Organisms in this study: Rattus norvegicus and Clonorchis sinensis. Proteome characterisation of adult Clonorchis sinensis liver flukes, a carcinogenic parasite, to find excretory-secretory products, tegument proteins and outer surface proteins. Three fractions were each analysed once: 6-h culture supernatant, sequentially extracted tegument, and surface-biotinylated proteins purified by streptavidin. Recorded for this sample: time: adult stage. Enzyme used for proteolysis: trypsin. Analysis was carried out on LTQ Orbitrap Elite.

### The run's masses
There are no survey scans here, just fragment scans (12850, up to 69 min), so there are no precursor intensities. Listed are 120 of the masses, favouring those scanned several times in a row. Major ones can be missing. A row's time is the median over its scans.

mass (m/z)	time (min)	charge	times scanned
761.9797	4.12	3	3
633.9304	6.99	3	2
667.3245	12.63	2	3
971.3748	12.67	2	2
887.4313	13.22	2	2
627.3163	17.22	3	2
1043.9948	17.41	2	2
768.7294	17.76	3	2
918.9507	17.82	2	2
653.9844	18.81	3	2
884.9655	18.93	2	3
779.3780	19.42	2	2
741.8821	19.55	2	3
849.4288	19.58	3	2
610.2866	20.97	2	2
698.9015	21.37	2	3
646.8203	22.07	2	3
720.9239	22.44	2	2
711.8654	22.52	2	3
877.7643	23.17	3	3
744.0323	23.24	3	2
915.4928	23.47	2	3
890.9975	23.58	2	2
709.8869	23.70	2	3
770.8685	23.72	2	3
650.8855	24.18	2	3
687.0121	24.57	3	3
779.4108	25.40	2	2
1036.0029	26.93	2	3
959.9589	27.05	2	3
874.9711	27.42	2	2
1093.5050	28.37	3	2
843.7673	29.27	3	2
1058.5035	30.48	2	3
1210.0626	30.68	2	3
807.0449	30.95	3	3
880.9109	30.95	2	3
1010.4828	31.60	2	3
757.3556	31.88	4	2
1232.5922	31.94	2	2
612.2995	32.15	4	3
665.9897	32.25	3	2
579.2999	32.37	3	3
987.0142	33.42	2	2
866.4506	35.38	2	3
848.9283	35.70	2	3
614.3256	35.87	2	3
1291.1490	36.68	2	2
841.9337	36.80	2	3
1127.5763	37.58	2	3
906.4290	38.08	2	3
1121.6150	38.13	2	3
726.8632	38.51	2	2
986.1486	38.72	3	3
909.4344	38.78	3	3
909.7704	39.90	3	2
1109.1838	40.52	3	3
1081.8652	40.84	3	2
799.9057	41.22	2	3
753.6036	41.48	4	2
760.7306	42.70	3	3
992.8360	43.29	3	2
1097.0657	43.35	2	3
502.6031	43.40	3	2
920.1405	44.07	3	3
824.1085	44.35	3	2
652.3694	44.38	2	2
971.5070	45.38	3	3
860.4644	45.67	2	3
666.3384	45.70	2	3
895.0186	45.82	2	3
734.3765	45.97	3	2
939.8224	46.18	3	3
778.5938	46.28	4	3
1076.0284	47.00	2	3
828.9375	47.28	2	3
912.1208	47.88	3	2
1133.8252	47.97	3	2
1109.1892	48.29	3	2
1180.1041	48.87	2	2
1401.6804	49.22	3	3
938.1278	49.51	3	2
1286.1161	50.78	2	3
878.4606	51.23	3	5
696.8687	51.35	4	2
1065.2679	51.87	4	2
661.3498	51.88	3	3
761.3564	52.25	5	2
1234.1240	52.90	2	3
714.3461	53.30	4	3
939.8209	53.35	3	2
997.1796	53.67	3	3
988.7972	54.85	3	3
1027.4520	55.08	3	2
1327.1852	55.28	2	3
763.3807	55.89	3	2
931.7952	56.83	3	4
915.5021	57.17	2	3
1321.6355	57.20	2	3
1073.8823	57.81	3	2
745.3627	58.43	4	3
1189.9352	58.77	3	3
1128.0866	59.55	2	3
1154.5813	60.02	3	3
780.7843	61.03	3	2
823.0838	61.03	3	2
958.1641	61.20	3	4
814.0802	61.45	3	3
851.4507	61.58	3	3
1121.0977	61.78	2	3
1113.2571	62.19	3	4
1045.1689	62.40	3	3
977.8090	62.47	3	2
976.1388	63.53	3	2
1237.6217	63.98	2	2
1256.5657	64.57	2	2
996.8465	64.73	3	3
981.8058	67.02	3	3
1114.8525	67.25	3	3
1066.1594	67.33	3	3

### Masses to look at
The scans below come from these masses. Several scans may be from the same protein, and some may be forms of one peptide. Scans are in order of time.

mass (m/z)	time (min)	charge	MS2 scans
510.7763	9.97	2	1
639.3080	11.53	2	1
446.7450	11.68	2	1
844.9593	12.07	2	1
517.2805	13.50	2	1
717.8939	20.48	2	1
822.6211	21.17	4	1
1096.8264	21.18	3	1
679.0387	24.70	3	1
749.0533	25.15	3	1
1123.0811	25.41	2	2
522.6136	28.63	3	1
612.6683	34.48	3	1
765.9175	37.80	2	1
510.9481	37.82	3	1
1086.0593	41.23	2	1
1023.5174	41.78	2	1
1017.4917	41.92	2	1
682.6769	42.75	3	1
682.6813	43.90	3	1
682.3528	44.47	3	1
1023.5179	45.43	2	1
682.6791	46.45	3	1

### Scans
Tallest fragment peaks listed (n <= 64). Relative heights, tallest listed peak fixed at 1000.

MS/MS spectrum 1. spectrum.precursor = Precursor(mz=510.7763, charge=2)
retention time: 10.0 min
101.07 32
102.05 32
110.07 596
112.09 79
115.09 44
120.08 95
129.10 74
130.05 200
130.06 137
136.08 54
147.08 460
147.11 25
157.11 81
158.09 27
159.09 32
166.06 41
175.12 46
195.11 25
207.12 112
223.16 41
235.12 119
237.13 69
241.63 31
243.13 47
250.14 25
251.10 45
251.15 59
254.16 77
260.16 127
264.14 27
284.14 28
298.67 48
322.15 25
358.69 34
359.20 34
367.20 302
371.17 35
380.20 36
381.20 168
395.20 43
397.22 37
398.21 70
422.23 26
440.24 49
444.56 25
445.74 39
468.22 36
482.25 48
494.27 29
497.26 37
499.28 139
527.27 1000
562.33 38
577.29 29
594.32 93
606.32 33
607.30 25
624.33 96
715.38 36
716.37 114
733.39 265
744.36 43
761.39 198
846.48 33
Peptide call: RPWSPHLQ, 0.99
From: Succinate dehydrogenase (Ubiquinone) cytochrome b subunit (CLF_105910, G7YEE0)
Fragment assignments: imm Q (101.07), imm H (110.07), imm R-NH3 (112.09), y1-NH3 (130.05), y1 (147.08), imm W (159.09), int. PH-CO (207.12), int. HL-CO (223.16), int. PH (235.12), b2-NH3 (237.13), y2-NH3 (243.13), int. HL (251.15), b2 (254.16), y2 (260.16), b4++ (264.14), int. PW (284.14), int. SPH (322.15), int. PWS (371.17), b6++ (381.20), y3 (397.22), b3-H2O (422.23), b3 (440.24), int. PWSP (468.22), y4 (494.27), a4 (499.28), b4 (527.27), b5-H2O (606.32), b5-NH3 (607.30), b5 (624.33), a6 (733.39), b6-NH3 (744.36), b6 (761.39)

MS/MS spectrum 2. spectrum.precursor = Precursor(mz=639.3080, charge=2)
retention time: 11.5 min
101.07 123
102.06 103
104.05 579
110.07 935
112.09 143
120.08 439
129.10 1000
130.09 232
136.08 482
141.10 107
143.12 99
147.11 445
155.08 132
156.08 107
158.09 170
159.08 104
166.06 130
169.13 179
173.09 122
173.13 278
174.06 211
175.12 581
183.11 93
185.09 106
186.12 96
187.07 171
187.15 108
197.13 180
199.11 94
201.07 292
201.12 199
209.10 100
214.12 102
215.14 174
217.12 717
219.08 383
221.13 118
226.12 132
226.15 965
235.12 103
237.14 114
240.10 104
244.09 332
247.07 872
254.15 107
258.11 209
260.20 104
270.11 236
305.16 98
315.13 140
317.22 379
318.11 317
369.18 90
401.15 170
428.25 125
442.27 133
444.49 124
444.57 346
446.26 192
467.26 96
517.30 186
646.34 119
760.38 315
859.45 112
Peptide call: MDATVNEAEGLK, 0.99
From: Protein disulfide-isomerase (CLF_101068, G7Y4W9)
Fragment assignments: imm E (102.06), imm M (104.05), y1-H2O (129.10), y1-NH3 (130.09), y1 (147.11), a2 (219.08), int. AEG-H2O (240.10), b2 (247.07), int. AEG (258.11), y2 (260.20), int. NEA (315.13), y3 (317.22), b3 (318.11), b4-H2O (401.15), y4-H2O (428.25), y4 (446.26), y5 (517.30), y6 (646.34), y7 (760.38), y8 (859.45)

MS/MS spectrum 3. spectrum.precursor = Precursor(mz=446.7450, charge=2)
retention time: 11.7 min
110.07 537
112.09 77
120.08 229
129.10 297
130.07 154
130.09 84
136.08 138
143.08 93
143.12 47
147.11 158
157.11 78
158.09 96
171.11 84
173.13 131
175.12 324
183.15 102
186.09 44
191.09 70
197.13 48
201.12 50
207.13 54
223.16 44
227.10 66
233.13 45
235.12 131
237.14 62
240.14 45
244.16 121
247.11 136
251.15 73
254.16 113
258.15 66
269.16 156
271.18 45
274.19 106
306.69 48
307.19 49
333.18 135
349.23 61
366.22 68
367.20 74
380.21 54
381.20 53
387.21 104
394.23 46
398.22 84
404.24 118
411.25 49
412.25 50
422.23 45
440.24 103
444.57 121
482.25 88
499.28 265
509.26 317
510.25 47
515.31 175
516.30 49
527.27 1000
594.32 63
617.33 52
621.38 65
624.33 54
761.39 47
Compared with scan 1, the neutral mass is about 128.06 Da lighter. The peaks in common include scan 1's b2, b3, b4, b5, b6 and b6++. Shifted by that mass: scan 1's y3 to 269.16 (y2 here), y4 to 366.22 (y3 here).
Peptide call: RPWSPHL, 0.95
From: Succinate dehydrogenase (Ubiquinone) cytochrome b subunit (CLF_105910, G7YEE0)
Fragment assignments: imm H (110.07), imm R-NH3 (112.09), b2-NH3 (237.14), y2-H2O (251.15), b2 (254.16), y2 (269.16), y3 (366.22), b6++ (381.20), a3 (412.25), b3-H2O (422.23), b3 (440.24), a4 (499.28), b4-H2O (509.26), b4-NH3 (510.25), b4 (527.27), b5 (624.33), b6 (761.39)

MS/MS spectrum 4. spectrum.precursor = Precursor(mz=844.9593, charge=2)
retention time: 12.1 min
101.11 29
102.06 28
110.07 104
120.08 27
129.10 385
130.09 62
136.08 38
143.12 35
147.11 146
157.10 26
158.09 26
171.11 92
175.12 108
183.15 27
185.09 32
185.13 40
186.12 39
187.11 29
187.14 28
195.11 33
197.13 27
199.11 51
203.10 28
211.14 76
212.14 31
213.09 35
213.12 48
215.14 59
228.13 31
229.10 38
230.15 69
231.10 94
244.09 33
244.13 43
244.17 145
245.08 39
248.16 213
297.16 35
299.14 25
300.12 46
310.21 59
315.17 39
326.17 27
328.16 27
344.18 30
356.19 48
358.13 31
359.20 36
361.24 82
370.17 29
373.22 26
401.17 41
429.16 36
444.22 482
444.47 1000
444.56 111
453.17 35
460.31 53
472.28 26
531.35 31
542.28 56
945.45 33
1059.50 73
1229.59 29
Peptide call: KTELTEENNVAVLTK, 0.99
From: Protein disulfide-isomerase (CLF_101068, G7Y4W9)
Fragment assignments: a1 (101.11), imm E (102.06), y1-H2O (129.10), y1-NH3 (130.09), y1 (147.11), b2-H2O (212.14), b2-NH3 (213.12), b2 (230.15), y2 (248.16), b3 (359.20), y3 (361.24), y4 (460.31), b4 (472.28), y5 (531.35), b8 (945.45), b9 (1059.50), b11 (1229.59)

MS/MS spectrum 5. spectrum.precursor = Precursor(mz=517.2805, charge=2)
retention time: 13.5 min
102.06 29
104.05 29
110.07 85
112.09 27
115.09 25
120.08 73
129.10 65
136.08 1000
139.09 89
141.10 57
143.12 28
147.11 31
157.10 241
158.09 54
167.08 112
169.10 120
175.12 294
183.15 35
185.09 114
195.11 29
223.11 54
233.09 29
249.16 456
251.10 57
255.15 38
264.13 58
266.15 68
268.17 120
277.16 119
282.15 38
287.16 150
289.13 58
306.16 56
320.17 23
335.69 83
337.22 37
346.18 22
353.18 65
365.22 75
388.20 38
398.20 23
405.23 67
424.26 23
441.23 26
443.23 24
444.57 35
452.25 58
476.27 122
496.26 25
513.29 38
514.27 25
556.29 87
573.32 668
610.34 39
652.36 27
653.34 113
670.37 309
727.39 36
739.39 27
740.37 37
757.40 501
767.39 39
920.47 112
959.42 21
Peptide call: IYSPPAVMR, 0.99
From: Succinate dehydrogenase (Ubiquinone) cytochrome b subunit (CLF_105910, G7YEE0)
Fragment assignments: imm M (104.05), imm R-NH3 (112.09), imm Y (136.08), int. PA-CO (141.10), int. SP-CO (157.10), y1-NH3 (158.09), int. SP-H2O (167.08), int. PA (169.10), y1 (175.12), int. SP (185.09), int. PP (195.11), int. YS-CO (223.11), a2 (249.16), int. YS (251.10), int. SPP-H2O (264.13), int. PPA (266.15), int. PAV (268.17), b2 (277.16), int. SPP (282.15), y5++ (287.16), y2-NH3 (289.13), y2 (306.16), y6++ (335.69), b3-H2O (346.18), int. SPPA (353.18), int. PPAV (365.22), y3-NH3 (388.20), y3 (405.23), b4-H2O (443.23), y4 (476.27), int. PPAVM (496.26), y5-NH3 (556.29), y5 (573.32), y6-NH3 (653.34), y6 (670.37), y7-H2O (739.39), y7-NH3 (740.37), y7 (757.40), y8 (920.47)

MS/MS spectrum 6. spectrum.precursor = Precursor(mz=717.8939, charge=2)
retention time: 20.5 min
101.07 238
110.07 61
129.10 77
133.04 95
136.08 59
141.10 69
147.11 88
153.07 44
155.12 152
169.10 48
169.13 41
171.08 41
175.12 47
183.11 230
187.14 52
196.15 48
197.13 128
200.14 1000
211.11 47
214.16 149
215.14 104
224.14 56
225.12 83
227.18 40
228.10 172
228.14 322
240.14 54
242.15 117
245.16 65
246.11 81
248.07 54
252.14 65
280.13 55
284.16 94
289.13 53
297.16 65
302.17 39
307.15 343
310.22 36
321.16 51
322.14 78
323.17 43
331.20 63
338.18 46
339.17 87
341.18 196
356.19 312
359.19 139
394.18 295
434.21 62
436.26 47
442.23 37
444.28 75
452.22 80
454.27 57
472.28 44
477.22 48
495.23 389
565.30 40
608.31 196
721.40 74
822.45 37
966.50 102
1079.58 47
Peptide call: NLQLGSTIITSC(cam)K, 0.99
From: Succinate dehydrogenase (Ubiquinone) cytochrome b subunit (CLF_105910, G7YEE0)
Fragment assignments: imm Q (101.07), y1-H2O (129.10), imm C(cam) (133.04), y1 (147.11), int. TI-CO (187.14), int. TI-H2O (197.13), a2 (200.14), b2-NH3 (211.11), int. LQ-CO (214.16), int. TI (215.14), int. II (227.18), int. GST-H2O (228.10), b2 (228.14), int. LQ (242.15), int. GST (246.11), int. SC(cam) (248.07), int. STI-H2O (284.16), y2-H2O (289.13), int. STI (302.17), y2 (307.15), b3-H2O (338.18), b3-NH3 (339.17), b3 (356.19), int. LGST (359.19), y3 (394.18), y4-H2O (477.22), y4 (495.23), y5 (608.31), y6 (721.40), y7 (822.45), y9 (966.50), y10 (1079.58)

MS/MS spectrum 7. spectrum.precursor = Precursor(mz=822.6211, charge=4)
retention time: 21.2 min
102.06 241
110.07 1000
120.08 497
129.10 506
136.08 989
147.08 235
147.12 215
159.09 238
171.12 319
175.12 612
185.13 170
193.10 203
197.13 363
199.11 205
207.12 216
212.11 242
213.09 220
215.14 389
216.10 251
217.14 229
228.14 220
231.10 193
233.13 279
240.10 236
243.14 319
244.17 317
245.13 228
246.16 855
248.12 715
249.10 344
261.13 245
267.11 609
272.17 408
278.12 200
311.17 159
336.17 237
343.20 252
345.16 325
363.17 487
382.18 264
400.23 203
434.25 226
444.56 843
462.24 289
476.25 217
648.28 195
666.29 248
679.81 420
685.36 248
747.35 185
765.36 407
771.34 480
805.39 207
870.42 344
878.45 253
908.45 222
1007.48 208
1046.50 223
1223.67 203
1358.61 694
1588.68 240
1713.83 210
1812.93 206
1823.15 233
Peptide call: EHPGGSTVLEEQSGGYATEPFEDVGHSEDAR, 0.90
From: Cytochrome b5 (CLF_109554, G7YSQ5)
Fragment assignments: a1 (102.06), imm H (110.07), imm F (120.08), imm Y (136.08), y1 (175.12), int. PGG (212.11), int. TE-H2O (213.09), int. LE-CO (215.14), int. QS (216.10), int. PF-CO (217.14), int. TE (231.10), int. LE (243.14), int. PF (245.13), y2 (246.16), b2-H2O (249.10), b2 (267.11), a3 (336.17), b7-H2O (648.28), b7 (666.29), y12++ (679.81), b8-H2O (747.35), b8 (765.36), y7 (771.34), y8 (870.42), b9 (878.45), b10 (1007.48), y12 (1358.61), y14 (1588.68)

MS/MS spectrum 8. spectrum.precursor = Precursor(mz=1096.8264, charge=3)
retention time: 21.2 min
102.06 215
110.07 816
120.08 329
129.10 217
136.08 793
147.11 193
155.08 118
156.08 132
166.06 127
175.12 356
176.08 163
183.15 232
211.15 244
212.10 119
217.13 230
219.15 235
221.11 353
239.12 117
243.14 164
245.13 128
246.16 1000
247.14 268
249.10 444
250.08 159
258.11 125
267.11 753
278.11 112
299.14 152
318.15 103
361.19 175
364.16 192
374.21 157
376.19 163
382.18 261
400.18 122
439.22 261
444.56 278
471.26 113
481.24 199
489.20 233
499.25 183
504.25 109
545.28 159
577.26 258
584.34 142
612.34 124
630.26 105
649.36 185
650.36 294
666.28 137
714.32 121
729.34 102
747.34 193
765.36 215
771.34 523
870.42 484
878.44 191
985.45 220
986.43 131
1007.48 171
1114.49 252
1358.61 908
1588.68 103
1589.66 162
Peptide call: EHPGGSTVLEEQSGGYATEPFEDVGHSEDAR isolated at M+1, 0.95 / EHPGGSTVLEEQ(deam)SGGYATEPFEDVGHSEDAR, 0.05
From: Cytochrome b5 (CLF_109554, G7YSQ5)
Fragment assignments, assuming the first: a1 (102.06), imm H (110.07), imm F (120.08), imm Y (136.08), int. PG (155.08), y1 (175.12), int. PGG (212.10), int. PF-CO (217.13), a2 (239.12), int. LE (243.14), int. PF (245.13), y2 (246.16), b2-H2O (249.10), int. EQ (258.11), b2 (267.11), int. GGY (278.11), int. PGGS (299.14), y3 (361.19), b3 (364.16), int. PGGST (400.18), int. PFED (489.20), int. PGGSTV (499.25), b10++ (504.25), y5 (577.26), b7 (666.28), y6 (714.32), b8-H2O (747.34), b8 (765.36), y7 (771.34), y8 (870.42), b9 (878.44), y9 (985.45), b10 (1007.48), y10 (1114.49), y12 (1358.61), y14 (1588.68)

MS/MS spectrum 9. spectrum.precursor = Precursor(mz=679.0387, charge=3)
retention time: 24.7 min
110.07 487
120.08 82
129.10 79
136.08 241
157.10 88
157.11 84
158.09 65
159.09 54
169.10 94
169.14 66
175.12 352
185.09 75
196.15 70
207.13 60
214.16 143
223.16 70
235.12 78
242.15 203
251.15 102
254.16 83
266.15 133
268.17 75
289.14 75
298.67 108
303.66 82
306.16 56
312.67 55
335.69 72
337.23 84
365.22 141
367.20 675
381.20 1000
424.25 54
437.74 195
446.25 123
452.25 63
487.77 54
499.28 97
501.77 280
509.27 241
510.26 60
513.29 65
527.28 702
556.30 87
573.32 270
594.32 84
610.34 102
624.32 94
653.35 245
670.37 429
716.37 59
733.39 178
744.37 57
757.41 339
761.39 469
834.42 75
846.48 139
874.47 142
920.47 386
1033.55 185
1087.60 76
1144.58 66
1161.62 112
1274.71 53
Compared with scan 5, this peptide measures about 1001.55 Da heavier. The peaks in common include scan 5's y1, y2, y5, y6, y6++, y7 and y8.
Peptide call: RPWSPHLQIYSPPAVMR, 0.99
From: Succinate dehydrogenase (Ubiquinone) cytochrome b subunit (CLF_105910, G7YEE0)
Fragment assignments: imm H (110.07), imm Y (136.08), int. SP-CO (157.10), y1-H2O (157.11), y1-NH3 (158.09), imm W (159.09), int. PA (169.10), y1 (175.12), int. SP (185.09), int. PH-CO (207.13), int. LQ-CO (214.16), int. HL-CO (223.16), int. PH (235.12), int. LQ (242.15), int. HL (251.15), b2 (254.16), int. PPA (266.15), int. PAV (268.17), y2-NH3 (289.14), b5-H2O++ (303.66), y2 (306.16), b5++ (312.67), y6++ (335.69), int. PPAV (365.22), b6++ (381.20), b7++ (437.74), a4 (499.28), b8++ (501.77), b4-H2O (509.27), b4 (527.28), y5-NH3 (556.30), y5 (573.32), b5 (624.32), y6-NH3 (653.35), y6 (670.37), a6 (733.39), b6-NH3 (744.37), y7 (757.41), b6 (761.39), a7 (846.48), b7 (874.47), y8 (920.47), y9 (1033.55), y10-NH3 (1144.58), y10 (1161.62), y11 (1274.71)

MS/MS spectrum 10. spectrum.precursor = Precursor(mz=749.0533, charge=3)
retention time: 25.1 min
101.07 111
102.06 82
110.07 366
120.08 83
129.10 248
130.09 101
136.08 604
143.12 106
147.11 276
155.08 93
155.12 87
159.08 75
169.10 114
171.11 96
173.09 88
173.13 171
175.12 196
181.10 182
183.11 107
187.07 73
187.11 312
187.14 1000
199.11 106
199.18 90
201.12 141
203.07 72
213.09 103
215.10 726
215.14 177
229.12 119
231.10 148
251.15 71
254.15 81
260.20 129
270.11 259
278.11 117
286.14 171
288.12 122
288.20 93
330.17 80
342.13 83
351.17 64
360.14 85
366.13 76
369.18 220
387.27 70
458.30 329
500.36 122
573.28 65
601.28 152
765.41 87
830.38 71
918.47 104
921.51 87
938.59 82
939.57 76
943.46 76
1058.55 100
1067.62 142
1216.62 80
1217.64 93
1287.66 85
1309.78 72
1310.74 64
Peptide call: VDATVETELASAHGVSGYPTLK, 0.90
From: Protein disulfide-isomerase (CLF_101068, G7Y4W9)
Fragment assignments: imm E (102.06), imm H (110.07), y1-H2O (129.10), y1-NH3 (130.09), imm Y (136.08), y1 (147.11), a2 (187.11), b2 (215.10), y2 (260.20), int. DAT-H2O (270.11), b3 (286.14), int. DAT (288.12), int. TVE (330.17), int. ETE-H2O (342.13), int. ETE (360.14), b4-H2O (369.18), y4 (458.30), y7 (765.41), y9 (921.51), y10 (1058.55), y12 (1216.62), y13 (1287.66)

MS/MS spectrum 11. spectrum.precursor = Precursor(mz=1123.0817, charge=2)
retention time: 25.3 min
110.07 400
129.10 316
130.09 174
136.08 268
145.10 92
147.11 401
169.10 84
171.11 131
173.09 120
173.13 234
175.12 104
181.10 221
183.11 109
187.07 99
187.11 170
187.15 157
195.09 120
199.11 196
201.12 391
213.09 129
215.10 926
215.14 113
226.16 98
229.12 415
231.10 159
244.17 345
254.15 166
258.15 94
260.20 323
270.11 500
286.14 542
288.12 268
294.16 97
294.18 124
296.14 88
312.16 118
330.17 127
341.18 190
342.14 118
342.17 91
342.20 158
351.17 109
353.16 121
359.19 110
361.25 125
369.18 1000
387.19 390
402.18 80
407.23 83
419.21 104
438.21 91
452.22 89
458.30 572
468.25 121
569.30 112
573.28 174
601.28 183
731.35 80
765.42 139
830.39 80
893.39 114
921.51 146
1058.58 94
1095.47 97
Same neutral mass as scan 10, at another charge and at about the same time. Recurring here: that scan's b2, b3, y1, y2, y4, y7 and y9.
Peptide call: VDATVETELASAHGVSGYPTLK, 0.90
From: Protein disulfide-isomerase (CLF_101068, G7Y4W9)
Fragment assignments: imm H (110.07), y1-H2O (129.10), y1-NH3 (130.09), imm Y (136.08), int. AT-CO (145.10), y1 (147.11), int. PT-CO (171.11), int. AT (173.09), int. TV-CO (173.13), int. PT-H2O (181.10), int. TV-H2O (183.11), int. DA (187.07), a2 (187.11), int. TL-CO (187.15), int. HG (195.09), int. PT (199.11), int. TV (201.12), int. ET-H2O (213.09), b2 (215.10), int. TL (215.14), int. VE (229.12), int. ET (231.10), a3 (258.15), y2 (260.20), int. DAT-H2O (270.11), b3 (286.14), int. DAT (288.12), int. HGV (294.16), int. SAH (296.14), int. TVE-H2O (312.16), int. TVE (330.17), int. SAHG (353.16), a4 (359.19), y3 (361.25), b4-H2O (369.18), b4 (387.19), y4 (458.30), b5-H2O (468.25), y7 (765.42), y9 (921.51), y10 (1058.58)

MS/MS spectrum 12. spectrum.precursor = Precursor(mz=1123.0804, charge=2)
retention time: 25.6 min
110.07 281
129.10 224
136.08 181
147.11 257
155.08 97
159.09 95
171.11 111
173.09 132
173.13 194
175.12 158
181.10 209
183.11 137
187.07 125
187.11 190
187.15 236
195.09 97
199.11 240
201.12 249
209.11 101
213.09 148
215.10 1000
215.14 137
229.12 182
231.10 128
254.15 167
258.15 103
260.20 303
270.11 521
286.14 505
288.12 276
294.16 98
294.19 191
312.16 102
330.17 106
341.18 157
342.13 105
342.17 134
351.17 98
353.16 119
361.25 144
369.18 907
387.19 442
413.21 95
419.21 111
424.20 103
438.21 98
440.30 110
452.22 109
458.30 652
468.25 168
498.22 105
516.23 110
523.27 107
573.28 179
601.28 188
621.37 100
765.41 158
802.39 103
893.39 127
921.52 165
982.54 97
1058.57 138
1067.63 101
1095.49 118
The same precursor as scan 11 and at about the same time. The peaks in common include that scan's b3, b4, y1, y2, y3, y4, y9 and y10.
Peptide call: VDATVETELASAHGVSGYPTLK, 0.90
From: Protein disulfide-isomerase (CLF_101068, G7Y4W9)
Fragment assignments: imm H (110.07), y1-H2O (129.10), imm Y (136.08), y1 (147.11), int. AT-H2O (155.08), int. PT-CO (171.11), int. AT (173.09), int. TV-CO (173.13), int. PT-H2O (181.10), int. TV-H2O (183.11), int. DA (187.07), a2 (187.11), int. TL-CO (187.15), int. HG (195.09), int. PT (199.11), int. TV (201.12), int. AH (209.11), int. ET-H2O (213.09), b2 (215.10), int. TL (215.14), int. VE (229.12), int. ET (231.10), a3 (258.15), y2 (260.20), int. DAT-H2O (270.11), b3 (286.14), int. DAT (288.12), int. HGV (294.16), int. TVE (330.17), int. SAHG (353.16), y3 (361.25), b4-H2O (369.18), b4 (387.19), y4 (458.30), b5-H2O (468.25), y9 (921.52), y10 (1058.57)

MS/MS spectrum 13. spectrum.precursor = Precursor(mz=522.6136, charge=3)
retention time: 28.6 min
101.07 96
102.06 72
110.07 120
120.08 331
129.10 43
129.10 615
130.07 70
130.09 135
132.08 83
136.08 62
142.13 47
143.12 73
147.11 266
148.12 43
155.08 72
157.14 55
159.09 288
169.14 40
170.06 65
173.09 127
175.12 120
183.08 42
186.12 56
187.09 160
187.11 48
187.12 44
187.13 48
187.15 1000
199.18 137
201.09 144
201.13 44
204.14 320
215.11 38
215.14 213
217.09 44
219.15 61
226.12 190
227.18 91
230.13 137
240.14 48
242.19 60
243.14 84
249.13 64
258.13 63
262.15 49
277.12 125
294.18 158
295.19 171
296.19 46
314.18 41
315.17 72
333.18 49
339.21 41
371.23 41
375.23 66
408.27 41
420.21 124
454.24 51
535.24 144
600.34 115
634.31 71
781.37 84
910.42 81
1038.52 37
Peptide call: TLEALKEFVDSEGK, 0.99
From: Protein disulfide-isomerase (CLF_101068, G7Y4W9)
Fragment assignments: imm E (102.06), imm F (120.08), y1-H2O (129.10), y1-NH3 (130.09), y1 (147.11), y2-H2O (186.12), y2-NH3 (187.11), a2 (187.15), y2 (204.14), b2 (215.14), y3-H2O (315.17), y3 (333.18), int. LKE (371.23), y4 (420.21), y5 (535.24), y6 (634.31), y7 (781.37), y8 (910.42), y9 (1038.52)

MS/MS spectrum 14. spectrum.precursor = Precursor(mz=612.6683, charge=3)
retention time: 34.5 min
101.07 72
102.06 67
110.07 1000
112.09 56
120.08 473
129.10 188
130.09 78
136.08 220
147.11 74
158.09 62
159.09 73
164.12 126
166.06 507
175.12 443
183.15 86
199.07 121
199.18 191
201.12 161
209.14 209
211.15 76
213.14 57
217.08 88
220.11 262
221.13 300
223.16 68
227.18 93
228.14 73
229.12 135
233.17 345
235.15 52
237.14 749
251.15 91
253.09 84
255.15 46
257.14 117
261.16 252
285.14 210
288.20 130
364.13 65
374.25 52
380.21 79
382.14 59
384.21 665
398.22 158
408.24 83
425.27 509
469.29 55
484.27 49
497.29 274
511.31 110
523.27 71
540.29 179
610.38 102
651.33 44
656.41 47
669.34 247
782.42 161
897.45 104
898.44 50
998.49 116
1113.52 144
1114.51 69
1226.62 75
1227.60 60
Peptide call: VHFIIIDTDIEDHLR, 0.99
From: Protein disulfide-isomerase (CLF_101068, G7Y4W9)
Fragment assignments: imm E (102.06), imm H (110.07), imm R-NH3 (112.09), imm F (120.08), y1-NH3 (158.09), y1 (175.12), int. DT-H2O (199.07), int. II-CO (199.18), int. ID-CO (201.12), a2 (209.14), y3++ (213.14), int. DT (217.08), int. HL-CO (223.16), int. II (227.18), int. ID (229.12), int. FI-CO (233.17), b2 (237.14), int. HL (251.15), int. DH (253.09), int. HF-CO (257.14), int. FI (261.16), int. HF (285.14), y2 (288.20), int. EDH-H2O (364.13), int. FII (374.25), int. EDH (382.14), b3 (384.21), int. HFI (398.22), y3-NH3 (408.24), y3 (425.27), a4 (469.29), b4 (497.29), int. HFII (511.31), y4-NH3 (523.27), y4 (540.29), b5 (610.38), y5-H2O (651.33), y5 (669.34), y6 (782.42), y7 (897.45), y8 (998.49), y9 (1113.52), y10 (1226.62)

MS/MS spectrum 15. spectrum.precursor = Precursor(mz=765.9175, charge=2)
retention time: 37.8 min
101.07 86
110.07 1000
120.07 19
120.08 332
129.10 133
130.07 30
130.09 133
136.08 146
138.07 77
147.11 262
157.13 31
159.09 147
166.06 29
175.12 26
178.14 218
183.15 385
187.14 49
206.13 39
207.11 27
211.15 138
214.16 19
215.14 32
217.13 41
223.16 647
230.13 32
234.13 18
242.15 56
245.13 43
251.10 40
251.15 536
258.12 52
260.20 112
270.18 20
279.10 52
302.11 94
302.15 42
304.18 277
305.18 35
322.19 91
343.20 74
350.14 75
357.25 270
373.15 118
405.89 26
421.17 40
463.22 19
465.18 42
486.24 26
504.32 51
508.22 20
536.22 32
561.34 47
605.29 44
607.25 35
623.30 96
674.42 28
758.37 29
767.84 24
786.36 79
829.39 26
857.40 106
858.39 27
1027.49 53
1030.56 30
Peptide call: HLAWDYAIGFPIK, 0.99
From: Succinate dehydrogenase (Ubiquinone) cytochrome b subunit (CLF_105910, G7YEE0)
Fragment assignments: imm H (110.07), imm F (120.08), y1-H2O (129.10), y1-NH3 (130.09), imm Y (136.08), y1 (147.11), imm W (159.09), int. PI-CO (183.15), int. PI (211.15), int. FP-CO (217.13), a2 (223.16), int. AW-CO (230.13), int. AIG (242.15), int. FP (245.13), int. DY-CO (251.10), b2 (251.15), int. AW (258.12), y2 (260.20), int. DY (279.10), int. WD (302.11), int. GFP (302.15), b3-H2O (304.18), b3 (322.19), int. DYA (350.14), y3 (357.25), int. AWD (373.15), int. DYAI (463.22), int. WDY (465.18), int. LAWD (486.24), y4 (504.32), int. AWDY (536.22), y5 (561.34), b5-H2O (605.29), b5 (623.30), a6 (758.37), b6 (786.36), b7 (857.40)

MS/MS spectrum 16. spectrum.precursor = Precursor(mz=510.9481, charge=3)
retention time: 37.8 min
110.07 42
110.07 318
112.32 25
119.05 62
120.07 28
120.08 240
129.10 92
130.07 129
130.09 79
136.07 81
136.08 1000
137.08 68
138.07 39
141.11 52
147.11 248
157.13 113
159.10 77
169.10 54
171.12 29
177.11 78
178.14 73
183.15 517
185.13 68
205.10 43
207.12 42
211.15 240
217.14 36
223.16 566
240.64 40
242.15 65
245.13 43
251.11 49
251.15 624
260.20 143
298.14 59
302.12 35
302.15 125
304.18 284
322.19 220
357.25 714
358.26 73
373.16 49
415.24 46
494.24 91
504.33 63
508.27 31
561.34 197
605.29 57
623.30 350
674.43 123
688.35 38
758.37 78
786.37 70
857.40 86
The same neutral mass as scan 15, in a different charge state and at about the same time. The peaks in common include that scan's b5, b6, b7, y1, y2, y3, y4 and y5.
Peptide call: HLAWDYAIGFPIK, 0.99
From: Succinate dehydrogenase (Ubiquinone) cytochrome b subunit (CLF_105910, G7YEE0)
Fragment assignments: imm H (110.07), imm F (120.08), y1-H2O (129.10), y1-NH3 (130.09), imm Y (136.08), imm Y isotope (137.08), y1 (147.11), int. LA-CO (157.13), imm W (159.10), int. IG (171.12), int. PI-CO (183.15), int. LA (185.13), int. PI (211.15), a2 (223.16), b2 (251.15), y2 (260.20), int. GFP (302.15), b3-H2O (304.18), b3 (322.19), y3 (357.25), y4 (504.33), b4 (508.27), y5 (561.34), b5-H2O (605.29), b5 (623.30), y6 (674.43), a6 (758.37), b6 (786.37), b7 (857.40)

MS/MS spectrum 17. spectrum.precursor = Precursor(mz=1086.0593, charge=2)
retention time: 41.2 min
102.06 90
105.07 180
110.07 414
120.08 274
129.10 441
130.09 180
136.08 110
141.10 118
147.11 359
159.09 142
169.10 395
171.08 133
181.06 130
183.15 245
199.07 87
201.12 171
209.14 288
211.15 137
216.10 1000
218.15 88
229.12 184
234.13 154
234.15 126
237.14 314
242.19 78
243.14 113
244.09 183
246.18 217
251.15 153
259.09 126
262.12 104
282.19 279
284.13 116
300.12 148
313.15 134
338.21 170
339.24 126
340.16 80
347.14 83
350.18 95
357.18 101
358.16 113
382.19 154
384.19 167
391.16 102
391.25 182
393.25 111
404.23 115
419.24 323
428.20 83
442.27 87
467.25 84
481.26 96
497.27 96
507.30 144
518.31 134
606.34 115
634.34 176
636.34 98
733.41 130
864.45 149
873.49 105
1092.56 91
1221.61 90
Peptide call: SQPALHVMNTVEEVENFVK, 0.99
From: Protein disulfide-isomerase (CLF_101068, G7Y4W9)
Fragment assignments: imm E (102.06), imm H (110.07), imm F (120.08), y1-H2O (129.10), y1-NH3 (130.09), y1 (147.11), b2-NH3 (199.07), b2 (216.10), y2 (246.18), b3 (313.15), int. MNT (347.14), int. VEE (358.16), b4 (384.19), int. ENF (391.16), y3 (393.25), int. PALH (419.24), int. LHVM (481.26), b5 (497.27), y4 (507.30), int. PALHV (518.31), a6 (606.34), b6 (634.34), y5 (636.34), b7 (733.41), b8 (864.45), y9 (1092.56)

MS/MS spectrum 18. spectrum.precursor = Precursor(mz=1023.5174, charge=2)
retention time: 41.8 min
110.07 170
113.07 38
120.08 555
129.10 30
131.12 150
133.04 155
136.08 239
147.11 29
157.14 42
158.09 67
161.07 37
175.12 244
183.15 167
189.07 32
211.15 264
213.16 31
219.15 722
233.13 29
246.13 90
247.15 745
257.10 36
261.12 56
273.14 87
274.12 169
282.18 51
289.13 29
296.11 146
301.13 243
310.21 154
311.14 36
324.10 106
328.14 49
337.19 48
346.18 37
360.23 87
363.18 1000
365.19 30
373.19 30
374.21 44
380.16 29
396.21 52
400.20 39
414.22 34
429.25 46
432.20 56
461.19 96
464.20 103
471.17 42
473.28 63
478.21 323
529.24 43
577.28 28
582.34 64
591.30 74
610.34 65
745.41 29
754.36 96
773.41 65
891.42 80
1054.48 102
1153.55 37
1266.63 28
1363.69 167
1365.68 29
Peptide call: FVLC(cam)YPLVYHYLN(deam)GMR, 0.99
From: Succinate dehydrogenase (Ubiquinone) cytochrome b subunit (CLF_105910, G7YEE0)
Fragment assignments: imm H (110.07), imm F (120.08), imm C(cam) (133.04), imm Y (136.08), y1-NH3 (158.09), int. GM-CO (161.07), y1 (175.12), int. PL-CO (183.15), int. GM (189.07), int. PL (211.15), int. VL (213.16), a2 (219.15), int. YP-CO (233.13), int. LC(cam)-CO (246.13), b2 (247.15), int. YP (261.12), int. YH-CO (273.14), int. LC(cam) (274.12), y2-NH3 (289.13), int. C(cam)Y-CO (296.11), int. YH (301.13), int. PLV (310.21), int. C(cam)Y (324.10), b3 (360.23), y3 (363.18), int. VLC(cam) (373.19), int. YPL (374.21), int. VYH (400.20), int. HYL (414.22), y4-NH3 (461.19), int. YHY (464.20), int. YPLV (473.28), y4 (478.21), int. HYLN(deam) (529.24), y9++ (577.28), y5 (591.30), int. PLVYH (610.34), y6 (754.36), y7 (891.42), y8 (1054.48), y9 (1153.55), y10 (1266.63), y11 (1363.69)

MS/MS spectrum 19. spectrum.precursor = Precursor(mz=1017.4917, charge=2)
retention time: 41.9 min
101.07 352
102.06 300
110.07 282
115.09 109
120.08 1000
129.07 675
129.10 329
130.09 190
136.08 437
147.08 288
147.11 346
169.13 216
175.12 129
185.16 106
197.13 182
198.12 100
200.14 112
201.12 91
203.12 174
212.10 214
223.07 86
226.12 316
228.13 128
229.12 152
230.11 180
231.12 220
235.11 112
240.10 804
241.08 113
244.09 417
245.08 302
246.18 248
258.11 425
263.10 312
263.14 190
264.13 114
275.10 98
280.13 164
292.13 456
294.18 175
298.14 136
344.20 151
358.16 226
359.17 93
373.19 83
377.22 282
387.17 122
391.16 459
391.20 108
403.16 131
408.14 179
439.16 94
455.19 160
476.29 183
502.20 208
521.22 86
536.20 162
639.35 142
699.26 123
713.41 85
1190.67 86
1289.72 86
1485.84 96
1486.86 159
Peptide call: EQFDQVLDEYQYVMVK, 0.90
From: Protein disulfide-isomerase (CLF_101068, G7Y4W9)
Fragment assignments: imm Q (101.07), a1 (102.06), imm F (120.08), y1-H2O (129.10), y1-NH3 (130.09), imm Y (136.08), y1 (147.11), a2 (230.11), b2-H2O (240.10), b2-NH3 (241.08), y2 (246.18), b2 (258.11), int. LDE (358.16), y3 (377.22), b3-H2O (387.17), int. QYV (391.20), int. DEY (408.14), y4 (476.29), b4-H2O (502.20), int. DEYQ (536.20), y5 (639.35)

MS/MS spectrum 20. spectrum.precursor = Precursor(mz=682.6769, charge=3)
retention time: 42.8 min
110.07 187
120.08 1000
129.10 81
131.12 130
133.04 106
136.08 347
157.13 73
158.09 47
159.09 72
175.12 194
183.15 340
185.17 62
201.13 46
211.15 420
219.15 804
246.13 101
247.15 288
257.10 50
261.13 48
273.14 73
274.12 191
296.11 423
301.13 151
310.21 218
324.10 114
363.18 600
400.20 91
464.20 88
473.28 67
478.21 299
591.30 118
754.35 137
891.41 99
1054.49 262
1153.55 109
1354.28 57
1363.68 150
The same neutral mass as scan 18, in a different charge state. The peaks in common include that scan's y3, y4, y5, y6, y7, y8, y9 and y11.
Peptide call: FVLC(cam)YPLVYHYLN(deam)GMR, 0.99
From: Succinate dehydrogenase (Ubiquinone) cytochrome b subunit (CLF_105910, G7YEE0)
Fragment assignments: imm H (110.07), imm F (120.08), imm C(cam) (133.04), imm Y (136.08), y1-NH3 (158.09), y1 (175.12), int. PL-CO (183.15), int. PL (211.15), a2 (219.15), int. LC(cam)-CO (246.13), b2 (247.15), int. YP (261.13), int. YH-CO (273.14), int. LC(cam) (274.12), int. C(cam)Y-CO (296.11), int. YH (301.13), int. PLV (310.21), int. C(cam)Y (324.10), y3 (363.18), int. VYH (400.20), int. YHY (464.20), int. YPLV (473.28), y4 (478.21), y5 (591.30), y6 (754.35), y7 (891.41), y8 (1054.49), y9 (1153.55), y11 (1363.68)

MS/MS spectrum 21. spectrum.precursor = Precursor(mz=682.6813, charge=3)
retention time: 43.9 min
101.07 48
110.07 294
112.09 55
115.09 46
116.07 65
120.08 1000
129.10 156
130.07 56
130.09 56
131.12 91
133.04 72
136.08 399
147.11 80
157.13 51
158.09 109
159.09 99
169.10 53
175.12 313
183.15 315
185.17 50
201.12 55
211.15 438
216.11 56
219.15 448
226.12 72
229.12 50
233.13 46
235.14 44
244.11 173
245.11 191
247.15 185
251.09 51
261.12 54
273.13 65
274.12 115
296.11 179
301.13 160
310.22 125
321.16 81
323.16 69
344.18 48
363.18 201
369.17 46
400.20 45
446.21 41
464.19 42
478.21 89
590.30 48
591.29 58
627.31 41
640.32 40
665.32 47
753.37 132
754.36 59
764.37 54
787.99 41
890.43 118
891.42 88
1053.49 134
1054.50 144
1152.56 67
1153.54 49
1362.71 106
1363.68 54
The same neutral mass as scan 18, at another charge, but 2 min later. Recurring here: scan 18's y1, y3, y4, y5, y6, y7, y9 and y11.
Peptide call: FVLC(cam)YPLVYHYLN(deam)GMR, 0.65 / FVLC(cam)YPLVYHYLNGMR isolated at M+1, 0.25
From: Succinate dehydrogenase (Ubiquinone) cytochrome b subunit (CLF_105910, G7YEE0)
Fragment assignments, assuming the first: imm H (110.07), imm R-NH3 (112.09), imm F (120.08), imm C(cam) (133.04), imm Y (136.08), y1-NH3 (158.09), y1 (175.12), int. PL-CO (183.15), int. LN(deam)-CO (201.12), int. PL (211.15), a2 (219.15), int. LN(deam) (229.12), int. YP-CO (233.13), b2 (247.15), int. YP (261.12), int. YH-CO (273.13), int. LC(cam) (274.12), int. YH (301.13), int. PLV (310.22), y3 (363.18), y6-NH3++ (369.17), int. VYH (400.20), y7++ (446.21), y4 (478.21), y5 (591.29), b5-H2O (665.32), y6 (754.36), y7 (891.42), y9 (1153.54), y11 (1363.68)

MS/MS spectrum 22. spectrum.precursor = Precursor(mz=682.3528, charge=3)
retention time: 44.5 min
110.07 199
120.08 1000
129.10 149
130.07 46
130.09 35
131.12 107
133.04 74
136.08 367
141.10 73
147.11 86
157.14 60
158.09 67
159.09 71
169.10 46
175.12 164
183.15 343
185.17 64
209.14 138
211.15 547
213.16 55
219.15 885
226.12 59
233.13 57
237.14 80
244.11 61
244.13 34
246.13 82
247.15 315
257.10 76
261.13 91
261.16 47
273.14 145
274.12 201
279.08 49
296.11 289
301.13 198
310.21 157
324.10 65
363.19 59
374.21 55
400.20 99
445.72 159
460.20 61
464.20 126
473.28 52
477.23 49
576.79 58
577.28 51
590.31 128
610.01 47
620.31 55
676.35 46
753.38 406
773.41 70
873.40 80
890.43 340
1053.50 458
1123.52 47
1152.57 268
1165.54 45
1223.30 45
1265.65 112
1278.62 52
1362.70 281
Compared with scan 20, this peptide measures about 0.97 Da lighter. Recurring here: that scan's b2, y1 and y3. Shifted by that mass: that scan's y4 to 477.23, y5 to 590.31, y6 to 753.38, y7 to 890.43, y8 to 1053.50.
Peptide call: FVLC(cam)YPLVYHYLNGMR, 0.99
From: Succinate dehydrogenase (Ubiquinone) cytochrome b subunit (CLF_105910, G7YEE0)
Fragment assignments: imm H (110.07), imm F (120.08), imm C(cam) (133.04), imm Y (136.08), y1-NH3 (158.09), y1 (175.12), int. PL-CO (183.15), int. VL-CO (185.17), int. PL (211.15), int. VL (213.16), a2 (219.15), int. YP-CO (233.13), int. LC(cam)-CO (246.13), b2 (247.15), int. YP (261.13), int. YH-CO (273.14), int. LC(cam) (274.12), int. C(cam)Y-CO (296.11), int. YH (301.13), int. PLV (310.21), int. C(cam)Y (324.10), y3 (363.19), int. YPL (374.21), int. VYH (400.20), y7++ (445.72), y4-NH3 (460.20), int. YHY (464.20), int. YPLV (473.28), y4 (477.23), y9++ (576.79), int. YHYL (577.28), y5 (590.31), precursor-H2O+++ (676.35), y6 (753.38), int. PLVYHY (773.41), y7 (890.43), y8 (1053.50), y9 (1152.57), y10 (1265.65), y11 (1362.70)

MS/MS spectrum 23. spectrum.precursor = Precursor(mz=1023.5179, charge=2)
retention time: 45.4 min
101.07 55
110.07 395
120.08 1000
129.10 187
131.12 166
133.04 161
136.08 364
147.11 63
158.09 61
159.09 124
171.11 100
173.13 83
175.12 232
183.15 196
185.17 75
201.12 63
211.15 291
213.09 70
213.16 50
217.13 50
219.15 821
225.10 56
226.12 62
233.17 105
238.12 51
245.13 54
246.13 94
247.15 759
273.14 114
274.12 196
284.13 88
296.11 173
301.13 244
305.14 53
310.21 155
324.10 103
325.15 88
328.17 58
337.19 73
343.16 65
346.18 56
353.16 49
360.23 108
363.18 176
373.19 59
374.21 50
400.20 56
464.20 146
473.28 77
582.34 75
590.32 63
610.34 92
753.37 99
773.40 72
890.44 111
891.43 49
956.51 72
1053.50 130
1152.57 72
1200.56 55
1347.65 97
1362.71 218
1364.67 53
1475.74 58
Peptide call: FVLC(cam)YPLVYHYLNGMR isolated at M+1, 0.99
From: Succinate dehydrogenase (Ubiquinone) cytochrome b subunit (CLF_105910, G7YEE0)
Fragment assignments: imm H (110.07), imm F (120.08), imm C(cam) (133.04), imm Y (136.08), y1-NH3 (158.09), y1 (175.12), int. PL-CO (183.15), int. VL-CO (185.17), int. PL (211.15), int. VL (213.16), a2 (219.15), int. LC(cam)-CO (246.13), b2 (247.15), int. YH-CO (273.14), int. LC(cam) (274.12), int. C(cam)Y-CO (296.11), int. YH (301.13), int. PLV (310.21), int. C(cam)Y (324.10), b3 (360.23), y3 (363.18), int. VLC(cam) (373.19), int. YPL (374.21), int. VYH (400.20), int. YHY (464.20), int. YPLV (473.28), y5 (590.32), int. PLVYH (610.34), y6 (753.37), int. PLVYHY (773.40), y7 (890.44), y14-NH3++ (891.43), y8 (1053.50), y9 (1152.57), y11 (1362.71)

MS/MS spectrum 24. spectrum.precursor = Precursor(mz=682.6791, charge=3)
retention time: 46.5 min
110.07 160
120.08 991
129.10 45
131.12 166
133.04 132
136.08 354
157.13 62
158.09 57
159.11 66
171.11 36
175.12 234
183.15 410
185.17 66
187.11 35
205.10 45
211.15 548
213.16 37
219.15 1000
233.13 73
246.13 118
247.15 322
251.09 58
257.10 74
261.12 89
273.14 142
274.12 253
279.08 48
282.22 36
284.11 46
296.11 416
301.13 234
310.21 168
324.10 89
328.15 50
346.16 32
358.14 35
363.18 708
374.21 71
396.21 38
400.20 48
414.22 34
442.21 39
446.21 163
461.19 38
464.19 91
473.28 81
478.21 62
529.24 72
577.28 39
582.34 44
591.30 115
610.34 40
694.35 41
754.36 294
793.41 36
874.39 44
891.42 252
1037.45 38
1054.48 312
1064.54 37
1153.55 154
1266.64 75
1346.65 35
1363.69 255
Same neutral mass as scan 18, in a different charge state, but 5 min later. Recurring here: that scan's y5, y6, y7, y8, y9, y9++, y10 and y11.
Peptide call: FVLC(cam)YPLVYHYLN(deam)GMR, 0.99
From: Succinate dehydrogenase (Ubiquinone) cytochrome b subunit (CLF_105910, G7YEE0)
Fragment assignments: imm H (110.07), imm F (120.08), imm C(cam) (133.04), imm Y (136.08), y1-NH3 (158.09), y1 (175.12), int. PL-CO (183.15), int. VL-CO (185.17), int. PL (211.15), int. VL (213.16), a2 (219.15), int. YP-CO (233.13), int. LC(cam)-CO (246.13), b2 (247.15), int. YP (261.12), int. YH-CO (273.14), int. LC(cam) (274.12), int. C(cam)Y-CO (296.11), int. YH (301.13), int. PLV (310.21), int. C(cam)Y (324.10), y3-NH3 (346.16), y3 (363.18), int. YPL (374.21), int. VYH (400.20), int. HYL (414.22), y7++ (446.21), y4-NH3 (461.19), int. YHY (464.19), int. YPLV (473.28), y4 (478.21), int. HYLN(deam) (529.24), y9++ (577.28), y5 (591.30), int. PLVYH (610.34), y6 (754.36), y7-NH3 (874.39), y7 (891.42), y8-NH3 (1037.45), y8 (1054.48), y9 (1153.55), y10 (1266.64), y11 (1363.69)

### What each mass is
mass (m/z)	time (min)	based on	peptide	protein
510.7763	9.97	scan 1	RPWSPHLQ	Succinate dehydrogenase (Ubiquinone) cytochrome b subunit (G7YEE0)
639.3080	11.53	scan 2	MDATVNEAEGLK	Protein disulfide-isomerase (G7Y4W9)
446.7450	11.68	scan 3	RPWSPHL	Succinate dehydrogenase (Ubiquinone) cytochrome b subunit (G7YEE0)
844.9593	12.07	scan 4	KTELTEENNVAVLTK	Protein disulfide-isomerase (G7Y4W9)
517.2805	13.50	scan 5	IYSPPAVMR	Succinate dehydrogenase (Ubiquinone) cytochrome b subunit (G7YEE0)
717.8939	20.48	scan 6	NLQLGSTIITSC(cam)K	Succinate dehydrogenase (Ubiquinone) cytochrome b subunit (G7YEE0)
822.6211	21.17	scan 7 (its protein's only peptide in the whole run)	EHPGGSTVLEEQSGGYATEPFEDVGHSEDAR	Cytochrome b5 (G7YSQ5) (rests on one peptide)
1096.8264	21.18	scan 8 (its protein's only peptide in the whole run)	EHPGGSTVLEEQSGGYATEPFEDVGHSEDAR isolated at M+1	Cytochrome b5 (G7YSQ5) (rests on one peptide)
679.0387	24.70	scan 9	RPWSPHLQIYSPPAVMR	Succinate dehydrogenase (Ubiquinone) cytochrome b subunit (G7YEE0)
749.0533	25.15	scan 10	VDATVETELASAHGVSGYPTLK	Protein disulfide-isomerase (G7Y4W9)
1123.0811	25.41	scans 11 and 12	VDATVETELASAHGVSGYPTLK	Protein disulfide-isomerase (G7Y4W9)
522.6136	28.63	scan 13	TLEALKEFVDSEGK	Protein disulfide-isomerase (G7Y4W9)
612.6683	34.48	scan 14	VHFIIIDTDIEDHLR	Protein disulfide-isomerase (G7Y4W9)
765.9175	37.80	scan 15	HLAWDYAIGFPIK	Succinate dehydrogenase (Ubiquinone) cytochrome b subunit (G7YEE0)
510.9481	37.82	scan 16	HLAWDYAIGFPIK	Succinate dehydrogenase (Ubiquinone) cytochrome b subunit (G7YEE0)
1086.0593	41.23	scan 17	SQPALHVMNTVEEVENFVK	Protein disulfide-isomerase (G7Y4W9)
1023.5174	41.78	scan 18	FVLC(cam)YPLVYHYLN(deam)GMR	Succinate dehydrogenase (Ubiquinone) cytochrome b subunit (G7YEE0)
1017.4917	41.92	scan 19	EQFDQVLDEYQYVMVK	Protein disulfide-isomerase (G7Y4W9)
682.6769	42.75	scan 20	FVLC(cam)YPLVYHYLN(deam)GMR	Succinate dehydrogenase (Ubiquinone) cytochrome b subunit (G7YEE0)
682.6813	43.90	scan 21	FVLC(cam)YPLVYHYLN(deam)GMR (uncertain)	Succinate dehydrogenase (Ubiquinone) cytochrome b subunit (G7YEE0)
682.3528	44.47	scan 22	FVLC(cam)YPLVYHYLNGMR	Succinate dehydrogenase (Ubiquinone) cytochrome b subunit (G7YEE0)
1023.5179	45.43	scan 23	FVLC(cam)YPLVYHYLNGMR isolated at M+1	Succinate dehydrogenase (Ubiquinone) cytochrome b subunit (G7YEE0)
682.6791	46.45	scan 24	FVLC(cam)YPLVYHYLN(deam)GMR	Succinate dehydrogenase (Ubiquinone) cytochrome b subunit (G7YEE0)

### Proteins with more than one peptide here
- Scans 1, 3, 5, 6, 9, 15, 16, 18, 20, 21, 22, 23 and 24: 7 peptides of Succinate dehydrogenase (Ubiquinone) cytochrome b subunit (CLF_105910, G7YEE0). These scans cover residues 76-92 and 131-172 of its 197 residues.
- Scans 2, 4, 10, 11, 12, 13, 14, 17 and 19: 7 peptides of Protein disulfide-isomerase (CLF_101068, G7Y4W9). These scans cover residues 41-71, 106-127, 154-172, 307-321, 445-456 and 481-494 of its 508 residues.